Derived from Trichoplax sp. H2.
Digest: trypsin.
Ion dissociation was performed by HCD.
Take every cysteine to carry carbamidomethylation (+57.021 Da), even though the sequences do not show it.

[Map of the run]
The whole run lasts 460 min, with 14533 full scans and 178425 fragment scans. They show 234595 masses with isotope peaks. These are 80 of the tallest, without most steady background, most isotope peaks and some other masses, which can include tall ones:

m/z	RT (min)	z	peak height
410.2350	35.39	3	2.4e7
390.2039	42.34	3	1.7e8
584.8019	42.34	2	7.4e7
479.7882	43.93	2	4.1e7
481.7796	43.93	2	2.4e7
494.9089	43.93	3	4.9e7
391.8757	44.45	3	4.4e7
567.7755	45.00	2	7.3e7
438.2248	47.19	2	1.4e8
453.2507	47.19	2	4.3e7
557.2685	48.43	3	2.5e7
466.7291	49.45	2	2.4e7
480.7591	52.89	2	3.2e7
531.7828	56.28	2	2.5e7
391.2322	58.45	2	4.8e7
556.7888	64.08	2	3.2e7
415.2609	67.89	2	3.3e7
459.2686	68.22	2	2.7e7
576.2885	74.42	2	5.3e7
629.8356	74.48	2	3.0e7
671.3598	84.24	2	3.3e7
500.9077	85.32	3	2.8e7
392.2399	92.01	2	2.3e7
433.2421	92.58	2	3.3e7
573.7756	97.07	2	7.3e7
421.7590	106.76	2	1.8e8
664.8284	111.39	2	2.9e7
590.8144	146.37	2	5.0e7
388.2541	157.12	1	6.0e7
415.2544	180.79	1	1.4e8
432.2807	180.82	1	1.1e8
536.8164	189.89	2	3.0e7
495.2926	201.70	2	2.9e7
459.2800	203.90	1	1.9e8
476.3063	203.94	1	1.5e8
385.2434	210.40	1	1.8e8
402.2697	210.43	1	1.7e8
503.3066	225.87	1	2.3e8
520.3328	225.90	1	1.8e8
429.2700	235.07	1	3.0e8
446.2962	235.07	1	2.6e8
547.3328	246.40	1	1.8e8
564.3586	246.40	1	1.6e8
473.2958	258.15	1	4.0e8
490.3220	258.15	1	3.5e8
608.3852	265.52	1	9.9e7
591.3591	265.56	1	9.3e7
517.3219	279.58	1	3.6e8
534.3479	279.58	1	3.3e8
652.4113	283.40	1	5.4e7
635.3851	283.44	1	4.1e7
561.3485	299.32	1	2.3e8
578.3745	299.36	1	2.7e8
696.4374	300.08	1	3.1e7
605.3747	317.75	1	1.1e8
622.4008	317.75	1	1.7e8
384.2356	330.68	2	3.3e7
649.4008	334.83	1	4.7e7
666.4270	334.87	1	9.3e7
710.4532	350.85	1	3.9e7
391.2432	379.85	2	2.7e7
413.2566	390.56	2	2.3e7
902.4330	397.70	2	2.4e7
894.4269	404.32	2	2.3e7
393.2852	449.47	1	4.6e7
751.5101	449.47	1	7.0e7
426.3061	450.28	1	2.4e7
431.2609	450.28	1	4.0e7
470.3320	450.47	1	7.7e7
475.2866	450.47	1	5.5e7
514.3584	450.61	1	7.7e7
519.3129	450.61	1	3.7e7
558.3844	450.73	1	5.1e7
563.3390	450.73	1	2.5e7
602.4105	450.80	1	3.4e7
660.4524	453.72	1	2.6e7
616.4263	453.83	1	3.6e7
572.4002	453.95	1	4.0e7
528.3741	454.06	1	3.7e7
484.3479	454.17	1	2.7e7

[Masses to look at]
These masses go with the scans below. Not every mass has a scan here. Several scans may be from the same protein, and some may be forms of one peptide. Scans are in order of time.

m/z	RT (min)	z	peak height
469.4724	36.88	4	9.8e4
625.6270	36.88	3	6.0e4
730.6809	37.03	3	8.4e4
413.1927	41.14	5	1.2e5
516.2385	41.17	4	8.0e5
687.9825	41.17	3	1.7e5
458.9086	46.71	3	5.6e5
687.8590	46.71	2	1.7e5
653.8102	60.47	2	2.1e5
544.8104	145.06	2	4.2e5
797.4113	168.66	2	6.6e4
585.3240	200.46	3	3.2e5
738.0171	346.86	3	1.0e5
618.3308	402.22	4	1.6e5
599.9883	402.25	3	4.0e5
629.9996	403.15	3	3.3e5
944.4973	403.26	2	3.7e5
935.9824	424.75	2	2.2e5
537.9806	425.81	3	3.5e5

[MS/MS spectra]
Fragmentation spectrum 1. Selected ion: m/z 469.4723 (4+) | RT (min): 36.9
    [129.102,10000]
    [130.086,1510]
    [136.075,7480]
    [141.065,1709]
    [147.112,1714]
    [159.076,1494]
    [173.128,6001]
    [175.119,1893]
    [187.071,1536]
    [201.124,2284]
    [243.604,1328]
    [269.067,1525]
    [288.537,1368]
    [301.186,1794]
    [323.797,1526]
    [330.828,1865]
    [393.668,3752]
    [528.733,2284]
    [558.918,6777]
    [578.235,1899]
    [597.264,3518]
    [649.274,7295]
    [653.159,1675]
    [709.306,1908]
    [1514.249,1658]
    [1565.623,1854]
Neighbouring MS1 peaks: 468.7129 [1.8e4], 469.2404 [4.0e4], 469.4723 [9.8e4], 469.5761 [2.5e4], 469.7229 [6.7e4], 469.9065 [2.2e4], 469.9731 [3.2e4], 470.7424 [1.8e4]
Explained peaks:
ion	m/z
a2	173.128
y1	175.119
b2	201.124
b10(3+)	330.828
y6(2+)	393.668
y9(2+)	528.733
y15(3+)	558.918
y4	578.235
y10(2+)	597.264
y5	649.274
y12(2+)	709.306
Matches: {"VTSGLSHHGNVHAENCR": "high"}
Protein: BAI1-associated protein 3 (TRIADDRAFT_60504, B3S8D8, Trichoplax adhaerens)

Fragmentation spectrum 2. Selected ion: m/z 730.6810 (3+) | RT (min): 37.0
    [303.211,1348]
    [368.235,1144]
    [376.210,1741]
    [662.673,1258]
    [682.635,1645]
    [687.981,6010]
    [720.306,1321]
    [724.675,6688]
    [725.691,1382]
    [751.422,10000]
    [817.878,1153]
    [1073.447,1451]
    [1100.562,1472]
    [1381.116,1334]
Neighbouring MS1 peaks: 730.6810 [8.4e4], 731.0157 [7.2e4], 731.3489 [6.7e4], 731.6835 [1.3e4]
Explained peaks:
ion	m/z
y2	303.211
y6(2+)	376.210
b12(2+)	720.306
precursor-18(3+)	724.675
y6	751.422
b9	1073.447
y9-17	1100.562
Matches: {"NDEDRDVQTQTHPHVDRK": "low"}
Protein: Coatomer subunit delta (TRIADDRAFT_61957, B3SCF9, Trichoplax adhaerens), if the peptide is right

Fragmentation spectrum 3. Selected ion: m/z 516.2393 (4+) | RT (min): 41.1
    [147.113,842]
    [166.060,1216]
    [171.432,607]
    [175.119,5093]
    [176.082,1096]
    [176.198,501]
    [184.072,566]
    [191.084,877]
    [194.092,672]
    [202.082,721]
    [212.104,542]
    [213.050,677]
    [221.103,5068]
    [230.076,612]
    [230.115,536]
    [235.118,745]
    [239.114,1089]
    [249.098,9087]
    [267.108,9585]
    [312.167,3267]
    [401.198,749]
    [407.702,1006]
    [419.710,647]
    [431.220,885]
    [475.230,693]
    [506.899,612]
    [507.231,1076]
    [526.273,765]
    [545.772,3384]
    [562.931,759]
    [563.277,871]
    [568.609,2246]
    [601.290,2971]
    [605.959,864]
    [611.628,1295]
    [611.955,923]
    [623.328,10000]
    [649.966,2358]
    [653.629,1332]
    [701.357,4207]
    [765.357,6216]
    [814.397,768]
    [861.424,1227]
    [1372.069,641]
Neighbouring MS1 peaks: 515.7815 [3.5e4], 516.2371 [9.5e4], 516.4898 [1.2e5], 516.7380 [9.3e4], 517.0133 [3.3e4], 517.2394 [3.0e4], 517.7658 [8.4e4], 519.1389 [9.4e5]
Explained peaks:
ion	m/z
y1	175.119
a2	202.082
b2-17	213.050
b2	230.076
y5(2+)	312.167
y7(2+)	431.220
y4	526.273
y9(2+)	545.772
y14(3+)	568.609
y10-17(2+)	601.290
y15(3+)	611.628
y5	623.328
y16(3+)	649.966
y7	861.424
Matches: {"NDEDRDVQTQTHPHVDR": "high"}
Protein: Coatomer subunit delta (TRIADDRAFT_61957, B3SCF9, Trichoplax adhaerens)

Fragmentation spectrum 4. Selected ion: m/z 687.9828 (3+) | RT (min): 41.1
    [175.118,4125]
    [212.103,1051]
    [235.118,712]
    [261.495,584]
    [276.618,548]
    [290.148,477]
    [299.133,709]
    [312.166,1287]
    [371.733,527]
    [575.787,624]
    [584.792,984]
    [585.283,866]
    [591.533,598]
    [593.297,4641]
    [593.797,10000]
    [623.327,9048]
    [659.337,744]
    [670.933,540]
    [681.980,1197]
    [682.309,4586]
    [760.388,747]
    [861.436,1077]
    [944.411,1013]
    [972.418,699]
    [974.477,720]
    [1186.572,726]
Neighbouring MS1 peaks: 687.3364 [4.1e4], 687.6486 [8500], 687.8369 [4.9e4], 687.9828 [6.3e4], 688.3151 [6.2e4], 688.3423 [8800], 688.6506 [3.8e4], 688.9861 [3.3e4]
The same neutral mass as scan 3, in a different charge state and at about the same time. Shared peaks include scan 3's y1, y5, y5(2+) and y7.
Explained peaks:
ion	m/z
y1	175.118
internal HP	235.118
y2	290.148
y5(2+)	312.166
y5	623.327
y11(2+)	659.337
precursor-18(3+)	681.980
precursor-17(3+)	682.309
y6	760.388
y7	861.436
b16(2+)	944.411
b8	972.418
Matches: {"NDEDRDVQTQTHPHVDR": "fairly high"}
Protein: Coatomer subunit delta (TRIADDRAFT_61957, B3SCF9, Trichoplax adhaerens)

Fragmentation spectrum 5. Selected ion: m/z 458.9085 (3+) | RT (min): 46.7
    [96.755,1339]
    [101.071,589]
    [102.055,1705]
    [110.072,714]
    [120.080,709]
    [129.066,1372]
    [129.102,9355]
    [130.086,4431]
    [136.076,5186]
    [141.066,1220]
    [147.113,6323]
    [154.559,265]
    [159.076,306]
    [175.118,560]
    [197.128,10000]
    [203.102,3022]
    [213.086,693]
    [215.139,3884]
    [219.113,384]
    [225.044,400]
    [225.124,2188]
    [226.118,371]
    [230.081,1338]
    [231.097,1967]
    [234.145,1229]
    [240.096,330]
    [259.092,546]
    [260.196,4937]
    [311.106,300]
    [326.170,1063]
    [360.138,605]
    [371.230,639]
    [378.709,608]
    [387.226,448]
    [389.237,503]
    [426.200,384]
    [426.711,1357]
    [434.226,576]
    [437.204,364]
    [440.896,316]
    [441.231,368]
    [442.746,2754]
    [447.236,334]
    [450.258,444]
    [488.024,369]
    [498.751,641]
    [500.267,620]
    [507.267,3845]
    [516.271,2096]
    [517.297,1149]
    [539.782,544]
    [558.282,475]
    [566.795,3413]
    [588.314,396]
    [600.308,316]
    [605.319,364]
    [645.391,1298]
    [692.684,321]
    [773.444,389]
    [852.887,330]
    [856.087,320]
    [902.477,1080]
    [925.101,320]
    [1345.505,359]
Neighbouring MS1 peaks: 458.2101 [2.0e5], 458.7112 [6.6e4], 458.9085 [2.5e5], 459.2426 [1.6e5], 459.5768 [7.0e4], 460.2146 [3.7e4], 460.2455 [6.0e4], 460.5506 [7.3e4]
Explained peaks:
ion	m/z
immonium Q	101.071
a1	102.055
y1-18	129.102
y1-17	130.086
y1	147.113
internal TE-28	203.102
internal TE-18	213.086
a2	215.139
b2-18	225.124
internal TE	231.097
internal EE	259.092
y2	260.196
b3-18	326.170
internal TEE	360.138
y3-18	371.230
y6(2+)	387.226
y3	389.237
y7-18(2+)	442.746
y4-17	500.267
y8-18(2+)	507.267
y8(2+)	516.271
y4	517.297
y9-17(2+)	558.282
y9(2+)	566.795
y5	645.391
y6	773.444
Matches: {"ELTEEQKQEIK": "high"}
Protein: EF-hand domain-containing protein (TRIADDRAFT_23944, B3RU28, Trichoplax adhaerens)

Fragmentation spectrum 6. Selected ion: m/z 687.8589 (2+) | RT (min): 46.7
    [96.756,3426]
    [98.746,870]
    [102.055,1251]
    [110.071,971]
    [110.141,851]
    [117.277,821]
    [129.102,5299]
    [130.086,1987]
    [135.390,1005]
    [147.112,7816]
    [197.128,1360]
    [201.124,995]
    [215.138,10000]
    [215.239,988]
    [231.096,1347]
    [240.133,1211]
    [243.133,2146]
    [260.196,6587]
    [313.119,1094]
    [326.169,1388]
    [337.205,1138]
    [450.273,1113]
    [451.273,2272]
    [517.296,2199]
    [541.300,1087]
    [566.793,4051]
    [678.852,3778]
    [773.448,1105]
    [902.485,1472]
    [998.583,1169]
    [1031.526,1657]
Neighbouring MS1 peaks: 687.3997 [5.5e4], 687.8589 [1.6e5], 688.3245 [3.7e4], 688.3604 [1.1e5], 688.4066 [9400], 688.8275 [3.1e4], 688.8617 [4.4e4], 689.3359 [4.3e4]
The same neutral mass as scan 5, at another charge and at about the same time. The peaks in common include scan 5's y1, y2, y4, y6 and y9(2+).
Explained peaks:
ion	m/z
a1	102.055
y1-18	129.102
y1-17	130.086
y1	147.112
a2	215.138
internal TE	231.096
b2	243.133
y2	260.196
b3-18	326.169
y4	517.296
y9(2+)	566.793
precursor-18(2+)	678.852
y6	773.448
y7	902.485
y8	1031.526
Matches: {"ELTEEQKQEIK": "high"}
Protein: EF-hand domain-containing protein (TRIADDRAFT_23944, B3RU28, Trichoplax adhaerens)

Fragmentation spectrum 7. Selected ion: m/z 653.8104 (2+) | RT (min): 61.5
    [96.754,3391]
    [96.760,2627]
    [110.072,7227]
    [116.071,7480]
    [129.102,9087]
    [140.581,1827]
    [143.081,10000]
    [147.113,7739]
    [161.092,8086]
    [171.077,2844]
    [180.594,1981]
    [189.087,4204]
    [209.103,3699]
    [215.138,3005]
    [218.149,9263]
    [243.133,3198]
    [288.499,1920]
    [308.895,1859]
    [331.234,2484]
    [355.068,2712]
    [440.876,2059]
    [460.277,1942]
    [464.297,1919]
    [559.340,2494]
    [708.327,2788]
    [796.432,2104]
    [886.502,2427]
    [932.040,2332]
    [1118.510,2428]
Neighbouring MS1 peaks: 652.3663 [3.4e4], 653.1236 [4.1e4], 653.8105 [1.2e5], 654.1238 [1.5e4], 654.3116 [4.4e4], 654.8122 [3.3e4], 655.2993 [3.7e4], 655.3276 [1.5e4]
Explained peaks:
ion	m/z
y1-18	129.102
y1	147.113
a2	161.092
b2-18	171.077
b2	189.087
y2	218.149
y3	331.234
y4	460.277
y5	559.340
Matches: {"STDSDNQVEIAK": "high"}
Protein: Amino acid transporter (TRIADDRAFT_50710, B3S4X3, Trichoplax adhaerens)

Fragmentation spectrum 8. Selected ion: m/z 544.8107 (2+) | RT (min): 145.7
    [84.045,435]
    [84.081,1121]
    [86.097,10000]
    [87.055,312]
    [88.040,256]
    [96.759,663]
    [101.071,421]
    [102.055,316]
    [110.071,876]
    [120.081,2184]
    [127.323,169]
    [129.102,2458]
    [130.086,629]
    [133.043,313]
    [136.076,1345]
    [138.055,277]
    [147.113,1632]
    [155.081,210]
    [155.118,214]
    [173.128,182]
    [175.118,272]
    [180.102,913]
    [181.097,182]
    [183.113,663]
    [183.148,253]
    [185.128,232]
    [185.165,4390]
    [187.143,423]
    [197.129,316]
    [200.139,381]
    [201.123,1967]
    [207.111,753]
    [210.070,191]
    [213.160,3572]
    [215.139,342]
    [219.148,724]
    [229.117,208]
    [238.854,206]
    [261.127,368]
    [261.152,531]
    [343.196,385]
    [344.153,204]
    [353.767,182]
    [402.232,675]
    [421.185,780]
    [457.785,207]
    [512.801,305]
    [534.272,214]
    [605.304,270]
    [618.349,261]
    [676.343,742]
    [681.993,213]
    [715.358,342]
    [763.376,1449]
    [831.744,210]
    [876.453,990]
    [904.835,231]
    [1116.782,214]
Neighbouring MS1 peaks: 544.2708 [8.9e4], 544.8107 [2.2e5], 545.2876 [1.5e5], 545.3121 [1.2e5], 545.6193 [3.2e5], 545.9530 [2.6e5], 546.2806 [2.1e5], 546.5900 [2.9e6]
Explained peaks:
ion	m/z
immonium K-17	84.081
immonium L/I	86.097
immonium N	87.055
y1-18	129.102
y1-17	130.086
immonium C(cam)	133.043
y1	147.113
internal LS-28	173.128
internal LS-18	183.113
internal AI	185.128
a2	185.165
internal LS	201.123
b2	213.160
y2	261.152
internal LSAA	343.196
y3	421.185
y4	534.272
y5	605.304
y6	676.343
y7	763.376
y8	876.453
Matches: {"VLLSAAICNK": "high"}
Protein: Coatomer subunit delta (TRIADDRAFT_61957, B3SCF9, Trichoplax adhaerens)

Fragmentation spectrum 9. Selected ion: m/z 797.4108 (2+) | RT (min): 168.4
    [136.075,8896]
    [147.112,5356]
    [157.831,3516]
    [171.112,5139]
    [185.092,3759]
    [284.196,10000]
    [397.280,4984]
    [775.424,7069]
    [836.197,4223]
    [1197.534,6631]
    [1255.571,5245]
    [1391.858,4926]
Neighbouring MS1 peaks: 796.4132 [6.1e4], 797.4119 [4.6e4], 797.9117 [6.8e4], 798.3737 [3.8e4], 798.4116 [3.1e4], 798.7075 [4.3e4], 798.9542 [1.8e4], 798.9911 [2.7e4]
Explained peaks:
ion	m/z
immonium Y	136.075
y1	147.112
b2	171.112
internal PS	185.092
b3	284.196
b4	397.280
y11	1197.534
Matches: {"GLLIYTSDNANPSTK": "medium"}
Protein: PNK FHA domain-containing protein (TRIADDRAFT_59893, B3S6Q9, Trichoplax adhaerens), if the peptide is right

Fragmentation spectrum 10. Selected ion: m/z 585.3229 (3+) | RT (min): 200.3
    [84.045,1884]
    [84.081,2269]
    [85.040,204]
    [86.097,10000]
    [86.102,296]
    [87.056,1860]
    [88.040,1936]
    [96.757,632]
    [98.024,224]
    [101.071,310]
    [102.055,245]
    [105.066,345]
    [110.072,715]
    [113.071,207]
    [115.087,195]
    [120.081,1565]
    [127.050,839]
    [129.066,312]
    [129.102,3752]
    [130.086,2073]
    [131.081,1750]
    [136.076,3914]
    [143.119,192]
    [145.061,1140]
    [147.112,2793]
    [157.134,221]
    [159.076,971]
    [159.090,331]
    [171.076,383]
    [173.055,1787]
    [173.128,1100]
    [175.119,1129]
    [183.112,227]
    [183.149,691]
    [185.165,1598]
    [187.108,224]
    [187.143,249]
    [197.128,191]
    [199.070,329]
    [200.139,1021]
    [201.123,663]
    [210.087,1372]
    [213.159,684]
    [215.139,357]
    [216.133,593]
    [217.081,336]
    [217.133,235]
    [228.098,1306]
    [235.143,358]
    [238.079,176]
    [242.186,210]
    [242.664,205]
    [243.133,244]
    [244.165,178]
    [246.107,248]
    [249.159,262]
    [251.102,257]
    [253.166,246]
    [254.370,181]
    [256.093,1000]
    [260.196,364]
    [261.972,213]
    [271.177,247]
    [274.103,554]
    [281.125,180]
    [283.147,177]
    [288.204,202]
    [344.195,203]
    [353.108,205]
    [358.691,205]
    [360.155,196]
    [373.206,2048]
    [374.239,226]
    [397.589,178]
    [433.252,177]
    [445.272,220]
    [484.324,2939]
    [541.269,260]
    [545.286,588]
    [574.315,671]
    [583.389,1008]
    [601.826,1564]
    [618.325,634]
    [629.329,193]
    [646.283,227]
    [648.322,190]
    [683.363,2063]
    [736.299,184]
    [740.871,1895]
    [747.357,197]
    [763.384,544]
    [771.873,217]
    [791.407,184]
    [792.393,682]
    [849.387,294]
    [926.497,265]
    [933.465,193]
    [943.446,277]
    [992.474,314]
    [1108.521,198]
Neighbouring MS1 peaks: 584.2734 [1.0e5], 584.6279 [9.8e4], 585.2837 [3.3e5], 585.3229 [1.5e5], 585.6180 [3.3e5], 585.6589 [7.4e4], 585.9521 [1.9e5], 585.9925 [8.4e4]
Explained peaks:
ion	m/z
immonium K-17	84.081
immonium L/I	86.097
immonium N	87.056
immonium D	88.040
immonium F	120.081
a2	131.081
b2	159.076
y1	175.119
b3-18	228.098
y4(2+)	242.664
b3	246.107
y2-17	271.177
y2	288.204
y4	484.324
y5	583.389
b6	618.325
y8	926.497
Matches: {"SASKPFPLNNDVPVLR": "high"}
Protein: Coatomer subunit delta (TRIADDRAFT_61957, B3SCF9, Trichoplax adhaerens)
Probably mixed in: DGTDYIRPFDEANIK/3 at m/z 585.28, with y1 147.112, b2 173.055, y2 260.196, b3 274.103, y3 374.239, y5 574.315, y8 933.465

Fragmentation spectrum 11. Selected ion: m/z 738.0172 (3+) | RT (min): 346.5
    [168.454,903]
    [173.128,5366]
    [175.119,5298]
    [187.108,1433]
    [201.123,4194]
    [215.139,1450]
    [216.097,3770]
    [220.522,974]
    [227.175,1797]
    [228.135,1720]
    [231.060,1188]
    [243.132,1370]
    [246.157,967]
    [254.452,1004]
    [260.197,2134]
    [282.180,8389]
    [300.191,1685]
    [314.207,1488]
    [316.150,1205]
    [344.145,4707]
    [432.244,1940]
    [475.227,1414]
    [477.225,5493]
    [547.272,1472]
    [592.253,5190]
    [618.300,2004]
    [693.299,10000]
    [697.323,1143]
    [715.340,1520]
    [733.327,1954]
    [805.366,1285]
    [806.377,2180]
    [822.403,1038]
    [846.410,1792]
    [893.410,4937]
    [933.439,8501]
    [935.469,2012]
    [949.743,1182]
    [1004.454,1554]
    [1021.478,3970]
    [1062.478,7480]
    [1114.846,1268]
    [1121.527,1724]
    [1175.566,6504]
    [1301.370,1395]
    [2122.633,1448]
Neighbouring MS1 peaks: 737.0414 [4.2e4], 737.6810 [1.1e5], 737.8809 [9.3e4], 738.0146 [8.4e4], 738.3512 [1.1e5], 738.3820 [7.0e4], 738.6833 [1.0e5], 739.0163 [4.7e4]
Explained peaks: nothing assigned
Matches: none found
Seems to contain ions of: VSILESLDQWER/2 at m/z 737.88, with y1 175.119, b2 187.108, b3 300.191, y4 618.300, y5 733.327, y6 846.410, y7 933.439, y8 1062.478, y9 1175.566

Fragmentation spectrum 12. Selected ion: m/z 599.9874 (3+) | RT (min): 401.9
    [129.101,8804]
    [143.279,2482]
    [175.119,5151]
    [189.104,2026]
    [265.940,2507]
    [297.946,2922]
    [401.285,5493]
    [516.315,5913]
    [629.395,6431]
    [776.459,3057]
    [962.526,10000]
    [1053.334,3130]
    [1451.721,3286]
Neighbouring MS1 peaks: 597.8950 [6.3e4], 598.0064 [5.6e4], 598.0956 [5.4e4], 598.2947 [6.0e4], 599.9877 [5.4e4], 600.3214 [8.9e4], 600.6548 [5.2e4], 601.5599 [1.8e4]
Explained peaks:
ion	m/z
y1	175.119
y3	401.285
y4	516.315
y5	629.395
y6	776.459
y8	962.526
Matches: {"QEHINTLDAFLDLIR": "fairly high"}
Protein: Amino acid transporter (TRIADDRAFT_50710, B3S4X3, Trichoplax adhaerens)

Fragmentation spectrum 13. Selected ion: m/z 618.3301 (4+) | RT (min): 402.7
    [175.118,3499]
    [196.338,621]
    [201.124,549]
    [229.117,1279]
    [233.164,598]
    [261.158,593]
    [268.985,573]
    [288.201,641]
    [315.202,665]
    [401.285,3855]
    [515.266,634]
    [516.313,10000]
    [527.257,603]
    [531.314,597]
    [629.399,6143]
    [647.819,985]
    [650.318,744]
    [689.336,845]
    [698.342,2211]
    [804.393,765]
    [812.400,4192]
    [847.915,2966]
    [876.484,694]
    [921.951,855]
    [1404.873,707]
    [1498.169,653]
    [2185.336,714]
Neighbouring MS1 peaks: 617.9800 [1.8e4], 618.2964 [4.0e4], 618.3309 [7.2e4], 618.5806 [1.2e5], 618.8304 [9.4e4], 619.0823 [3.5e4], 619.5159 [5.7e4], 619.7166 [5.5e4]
Compared with scan 12, the neutral mass is about 672.35 Da heavier. Shared peaks include that scan's y1, y3, y4 and y5.
Explained peaks:
ion	m/z
y1	175.118
internal LS	201.124
internal LD	229.117
internal FL-28	233.164
internal FL	261.158
y2	288.201
y5(2+)	315.202
y3	401.285
y4	516.313
y5	629.399
b12(2+)	647.819
b13-18(2+)	689.336
b13(2+)	698.342
b15(2+)	812.400
b16(2+)	847.915
Matches: {"AGLSSEKQEHINTLDAFLDLIR": "fairly high"}
Protein: Amino acid transporter (TRIADDRAFT_50710, B3S4X3, Trichoplax adhaerens)

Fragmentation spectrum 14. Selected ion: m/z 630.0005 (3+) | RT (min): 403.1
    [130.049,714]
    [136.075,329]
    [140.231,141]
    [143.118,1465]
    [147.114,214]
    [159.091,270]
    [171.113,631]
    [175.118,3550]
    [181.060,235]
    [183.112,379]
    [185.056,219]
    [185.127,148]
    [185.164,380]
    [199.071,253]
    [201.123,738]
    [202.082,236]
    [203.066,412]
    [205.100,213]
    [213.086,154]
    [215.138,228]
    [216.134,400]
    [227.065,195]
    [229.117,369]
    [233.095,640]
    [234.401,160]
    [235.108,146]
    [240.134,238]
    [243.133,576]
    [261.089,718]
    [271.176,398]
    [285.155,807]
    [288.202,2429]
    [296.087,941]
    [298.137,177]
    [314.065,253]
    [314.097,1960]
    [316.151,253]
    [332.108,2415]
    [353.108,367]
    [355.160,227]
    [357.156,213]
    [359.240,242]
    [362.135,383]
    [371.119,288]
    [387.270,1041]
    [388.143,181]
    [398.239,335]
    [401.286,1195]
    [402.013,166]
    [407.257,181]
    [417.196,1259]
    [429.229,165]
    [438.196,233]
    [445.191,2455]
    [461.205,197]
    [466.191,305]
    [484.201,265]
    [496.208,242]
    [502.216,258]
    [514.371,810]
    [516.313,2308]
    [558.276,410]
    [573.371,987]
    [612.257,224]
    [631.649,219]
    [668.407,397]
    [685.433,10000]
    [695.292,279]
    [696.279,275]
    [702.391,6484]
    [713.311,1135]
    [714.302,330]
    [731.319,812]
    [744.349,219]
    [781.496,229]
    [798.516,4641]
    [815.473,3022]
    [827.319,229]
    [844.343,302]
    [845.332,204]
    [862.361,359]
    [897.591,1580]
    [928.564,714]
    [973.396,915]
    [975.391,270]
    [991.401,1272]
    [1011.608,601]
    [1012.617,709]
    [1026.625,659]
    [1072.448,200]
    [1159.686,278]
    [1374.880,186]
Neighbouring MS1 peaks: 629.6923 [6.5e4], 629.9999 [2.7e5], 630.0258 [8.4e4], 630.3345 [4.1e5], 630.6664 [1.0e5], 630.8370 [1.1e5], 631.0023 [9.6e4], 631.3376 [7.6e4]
Explained peaks:
ion	m/z
internal LG-28	143.118
internal LG	171.113
y1	175.118
internal SL-18	183.112
internal SL	201.123
internal TM-28	205.100
internal LE-28	215.138
b2-17	227.065
internal EV	229.117
internal TM	233.095
internal LE	243.133
internal ME	261.089
y2-17	271.176
internal LGN	285.155
y2	288.202
internal ETM	362.135
b4-17	371.119
b4	388.143
internal LGNL	398.239
y3	401.286
internal TMEV	461.205
b5-17	484.201
y4	514.371
b6-18	612.257
y6-17	668.407
y6	685.433
b7-18	713.311
b7	731.319
y7-17	781.496
y7	798.516
b8-18	844.343
b8-17	845.332
b8	862.361
y8	897.591
b9-18	973.396
b9	991.401
y9	1026.625
b10-18	1072.448
Matches: {"QDGSLETMEVLGNLILR": "high"}
Protein: Coatomer subunit delta (TRIADDRAFT_61957, B3SCF9, Trichoplax adhaerens)

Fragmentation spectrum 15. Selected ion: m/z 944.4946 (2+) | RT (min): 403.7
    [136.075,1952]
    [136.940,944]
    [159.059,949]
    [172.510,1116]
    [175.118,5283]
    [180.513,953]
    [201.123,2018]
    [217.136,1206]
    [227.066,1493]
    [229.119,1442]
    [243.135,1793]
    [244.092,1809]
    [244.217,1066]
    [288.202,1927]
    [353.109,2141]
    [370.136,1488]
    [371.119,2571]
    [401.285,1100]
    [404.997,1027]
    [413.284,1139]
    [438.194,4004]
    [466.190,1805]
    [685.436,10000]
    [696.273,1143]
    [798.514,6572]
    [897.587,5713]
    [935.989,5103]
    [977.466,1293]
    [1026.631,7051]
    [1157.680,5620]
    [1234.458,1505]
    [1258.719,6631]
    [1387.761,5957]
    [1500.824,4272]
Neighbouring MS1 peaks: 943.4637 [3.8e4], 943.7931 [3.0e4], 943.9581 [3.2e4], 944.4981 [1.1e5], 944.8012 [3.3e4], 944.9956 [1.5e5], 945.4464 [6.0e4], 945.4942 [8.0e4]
Same neutral mass as scan 14, in a different charge state. The peaks in common include that scan's y1, y2, y3, y6, y7, y8 and y9.
Explained peaks:
ion	m/z
y1	175.118
internal SL	201.123
b2-17	227.066
internal EV	229.119
internal LE	243.135
b2	244.092
y2	288.202
b4-18	370.136
b4-17	371.119
y3	401.285
y6	685.436
y7	798.514
y8	897.587
precursor-17(2+)	935.989
y9	1026.631
y10	1157.680
y11	1258.719
y12	1387.761
y13	1500.824
Matches: {"QDGSLETMEVLGNLILR": "high"}
Protein: Coatomer subunit delta (TRIADDRAFT_61957, B3SCF9, Trichoplax adhaerens)

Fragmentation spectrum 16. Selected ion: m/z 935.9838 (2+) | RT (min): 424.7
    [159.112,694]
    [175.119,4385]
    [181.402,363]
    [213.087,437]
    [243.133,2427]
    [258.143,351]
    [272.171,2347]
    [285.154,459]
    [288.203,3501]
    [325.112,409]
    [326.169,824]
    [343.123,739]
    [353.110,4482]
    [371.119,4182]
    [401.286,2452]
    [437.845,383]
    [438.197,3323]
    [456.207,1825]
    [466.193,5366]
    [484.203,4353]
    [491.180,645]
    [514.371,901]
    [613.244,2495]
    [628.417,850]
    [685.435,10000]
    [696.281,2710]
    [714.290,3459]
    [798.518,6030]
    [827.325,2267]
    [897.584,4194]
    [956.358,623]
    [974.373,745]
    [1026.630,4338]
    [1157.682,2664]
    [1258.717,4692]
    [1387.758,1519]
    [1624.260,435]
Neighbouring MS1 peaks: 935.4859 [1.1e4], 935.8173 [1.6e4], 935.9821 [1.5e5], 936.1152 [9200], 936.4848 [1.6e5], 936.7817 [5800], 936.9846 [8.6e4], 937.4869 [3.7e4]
Compared with scan 15, this peptide measures about 17.02 Da lighter. The peaks in common include scan 15's y2, y3, y6, y7, y8, y9, y11 and y12.
Explained peaks:
ion	m/z
y1	175.119
internal LE	243.133
internal GSL	258.143
internal LGN	285.154
y2	288.203
a4	343.123
b4-18	353.110
b4	371.119
y3	401.286
a5	456.207
b5-18	466.193
b5	484.203
internal ETME	491.180
y4	514.371
b6	613.244
y5	628.417
y6	685.435
b7-18	696.281
b7	714.290
y7	798.518
b8-18	827.325
y8	897.584
b9-18	956.358
b9	974.373
y9	1026.630
y11	1258.717
y12	1387.758
Matches: {"(pyro)-QDGSLETMEVLGNLILR": "high"}
Protein: Coatomer subunit delta (TRIADDRAFT_61957, B3SCF9, Trichoplax adhaerens)

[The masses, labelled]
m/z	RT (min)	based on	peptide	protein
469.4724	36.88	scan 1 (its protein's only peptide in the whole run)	VTSGLSHHGNVHAENCR	BAI1-associated protein 3 (B3S8D8) (rests on one peptide)
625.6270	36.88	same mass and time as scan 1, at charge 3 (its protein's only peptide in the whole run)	VTSGLSHHGNVHAENCR	BAI1-associated protein 3 (B3S8D8) (rests on one peptide)
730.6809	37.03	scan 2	NDEDRDVQTQTHPHVDRK (uncertain)	Coatomer subunit delta (B3SCF9), if the peptide is right
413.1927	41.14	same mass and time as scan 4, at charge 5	NDEDRDVQTQTHPHVDR	Coatomer subunit delta (B3SCF9)
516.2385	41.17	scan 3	NDEDRDVQTQTHPHVDR	Coatomer subunit delta (B3SCF9)
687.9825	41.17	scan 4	NDEDRDVQTQTHPHVDR	Coatomer subunit delta (B3SCF9)
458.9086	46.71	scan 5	ELTEEQKQEIK	EF-hand domain-containing protein (B3RU28)
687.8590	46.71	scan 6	ELTEEQKQEIK	EF-hand domain-containing protein (B3RU28)
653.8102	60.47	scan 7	STDSDNQVEIAK	Amino acid transporter (B3S4X3)
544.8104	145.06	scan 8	VLLSAAICNK	Coatomer subunit delta (B3SCF9)
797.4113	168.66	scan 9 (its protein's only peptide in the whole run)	GLLIYTSDNANPSTK (uncertain)	PNK FHA domain-containing protein (B3S6Q9), if the peptide is right (rests on one peptide)
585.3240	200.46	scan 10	SASKPFPLNNDVPVLR	Coatomer subunit delta (B3SCF9)
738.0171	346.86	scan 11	no label	-
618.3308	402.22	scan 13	AGLSSEKQEHINTLDAFLDLIR	Amino acid transporter (B3S4X3)
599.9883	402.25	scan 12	QEHINTLDAFLDLIR	Amino acid transporter (B3S4X3)
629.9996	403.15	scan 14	QDGSLETMEVLGNLILR	Coatomer subunit delta (B3SCF9)
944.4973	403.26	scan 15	QDGSLETMEVLGNLILR	Coatomer subunit delta (B3SCF9)
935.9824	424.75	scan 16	(pyro)-QDGSLETMEVLGNLILR	Coatomer subunit delta (B3SCF9)
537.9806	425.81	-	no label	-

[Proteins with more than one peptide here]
- Scans 3, 4, 8, 10, 14, 15 and 16: 4 peptides of Coatomer subunit delta (TRIADDRAFT_61957, B3SCF9, Trichoplax adhaerens). These scans cover residues 2-11, 327-343, 358-374 and 387-402 of its 553 residues. Scan 2 may belong here too.
- Scans 7, 12 and 13: 3 peptides of Amino acid transporter (TRIADDRAFT_50710, B3S4X3, Trichoplax adhaerens). These scans cover residues 2-13 and 138-159 of its 522 residues.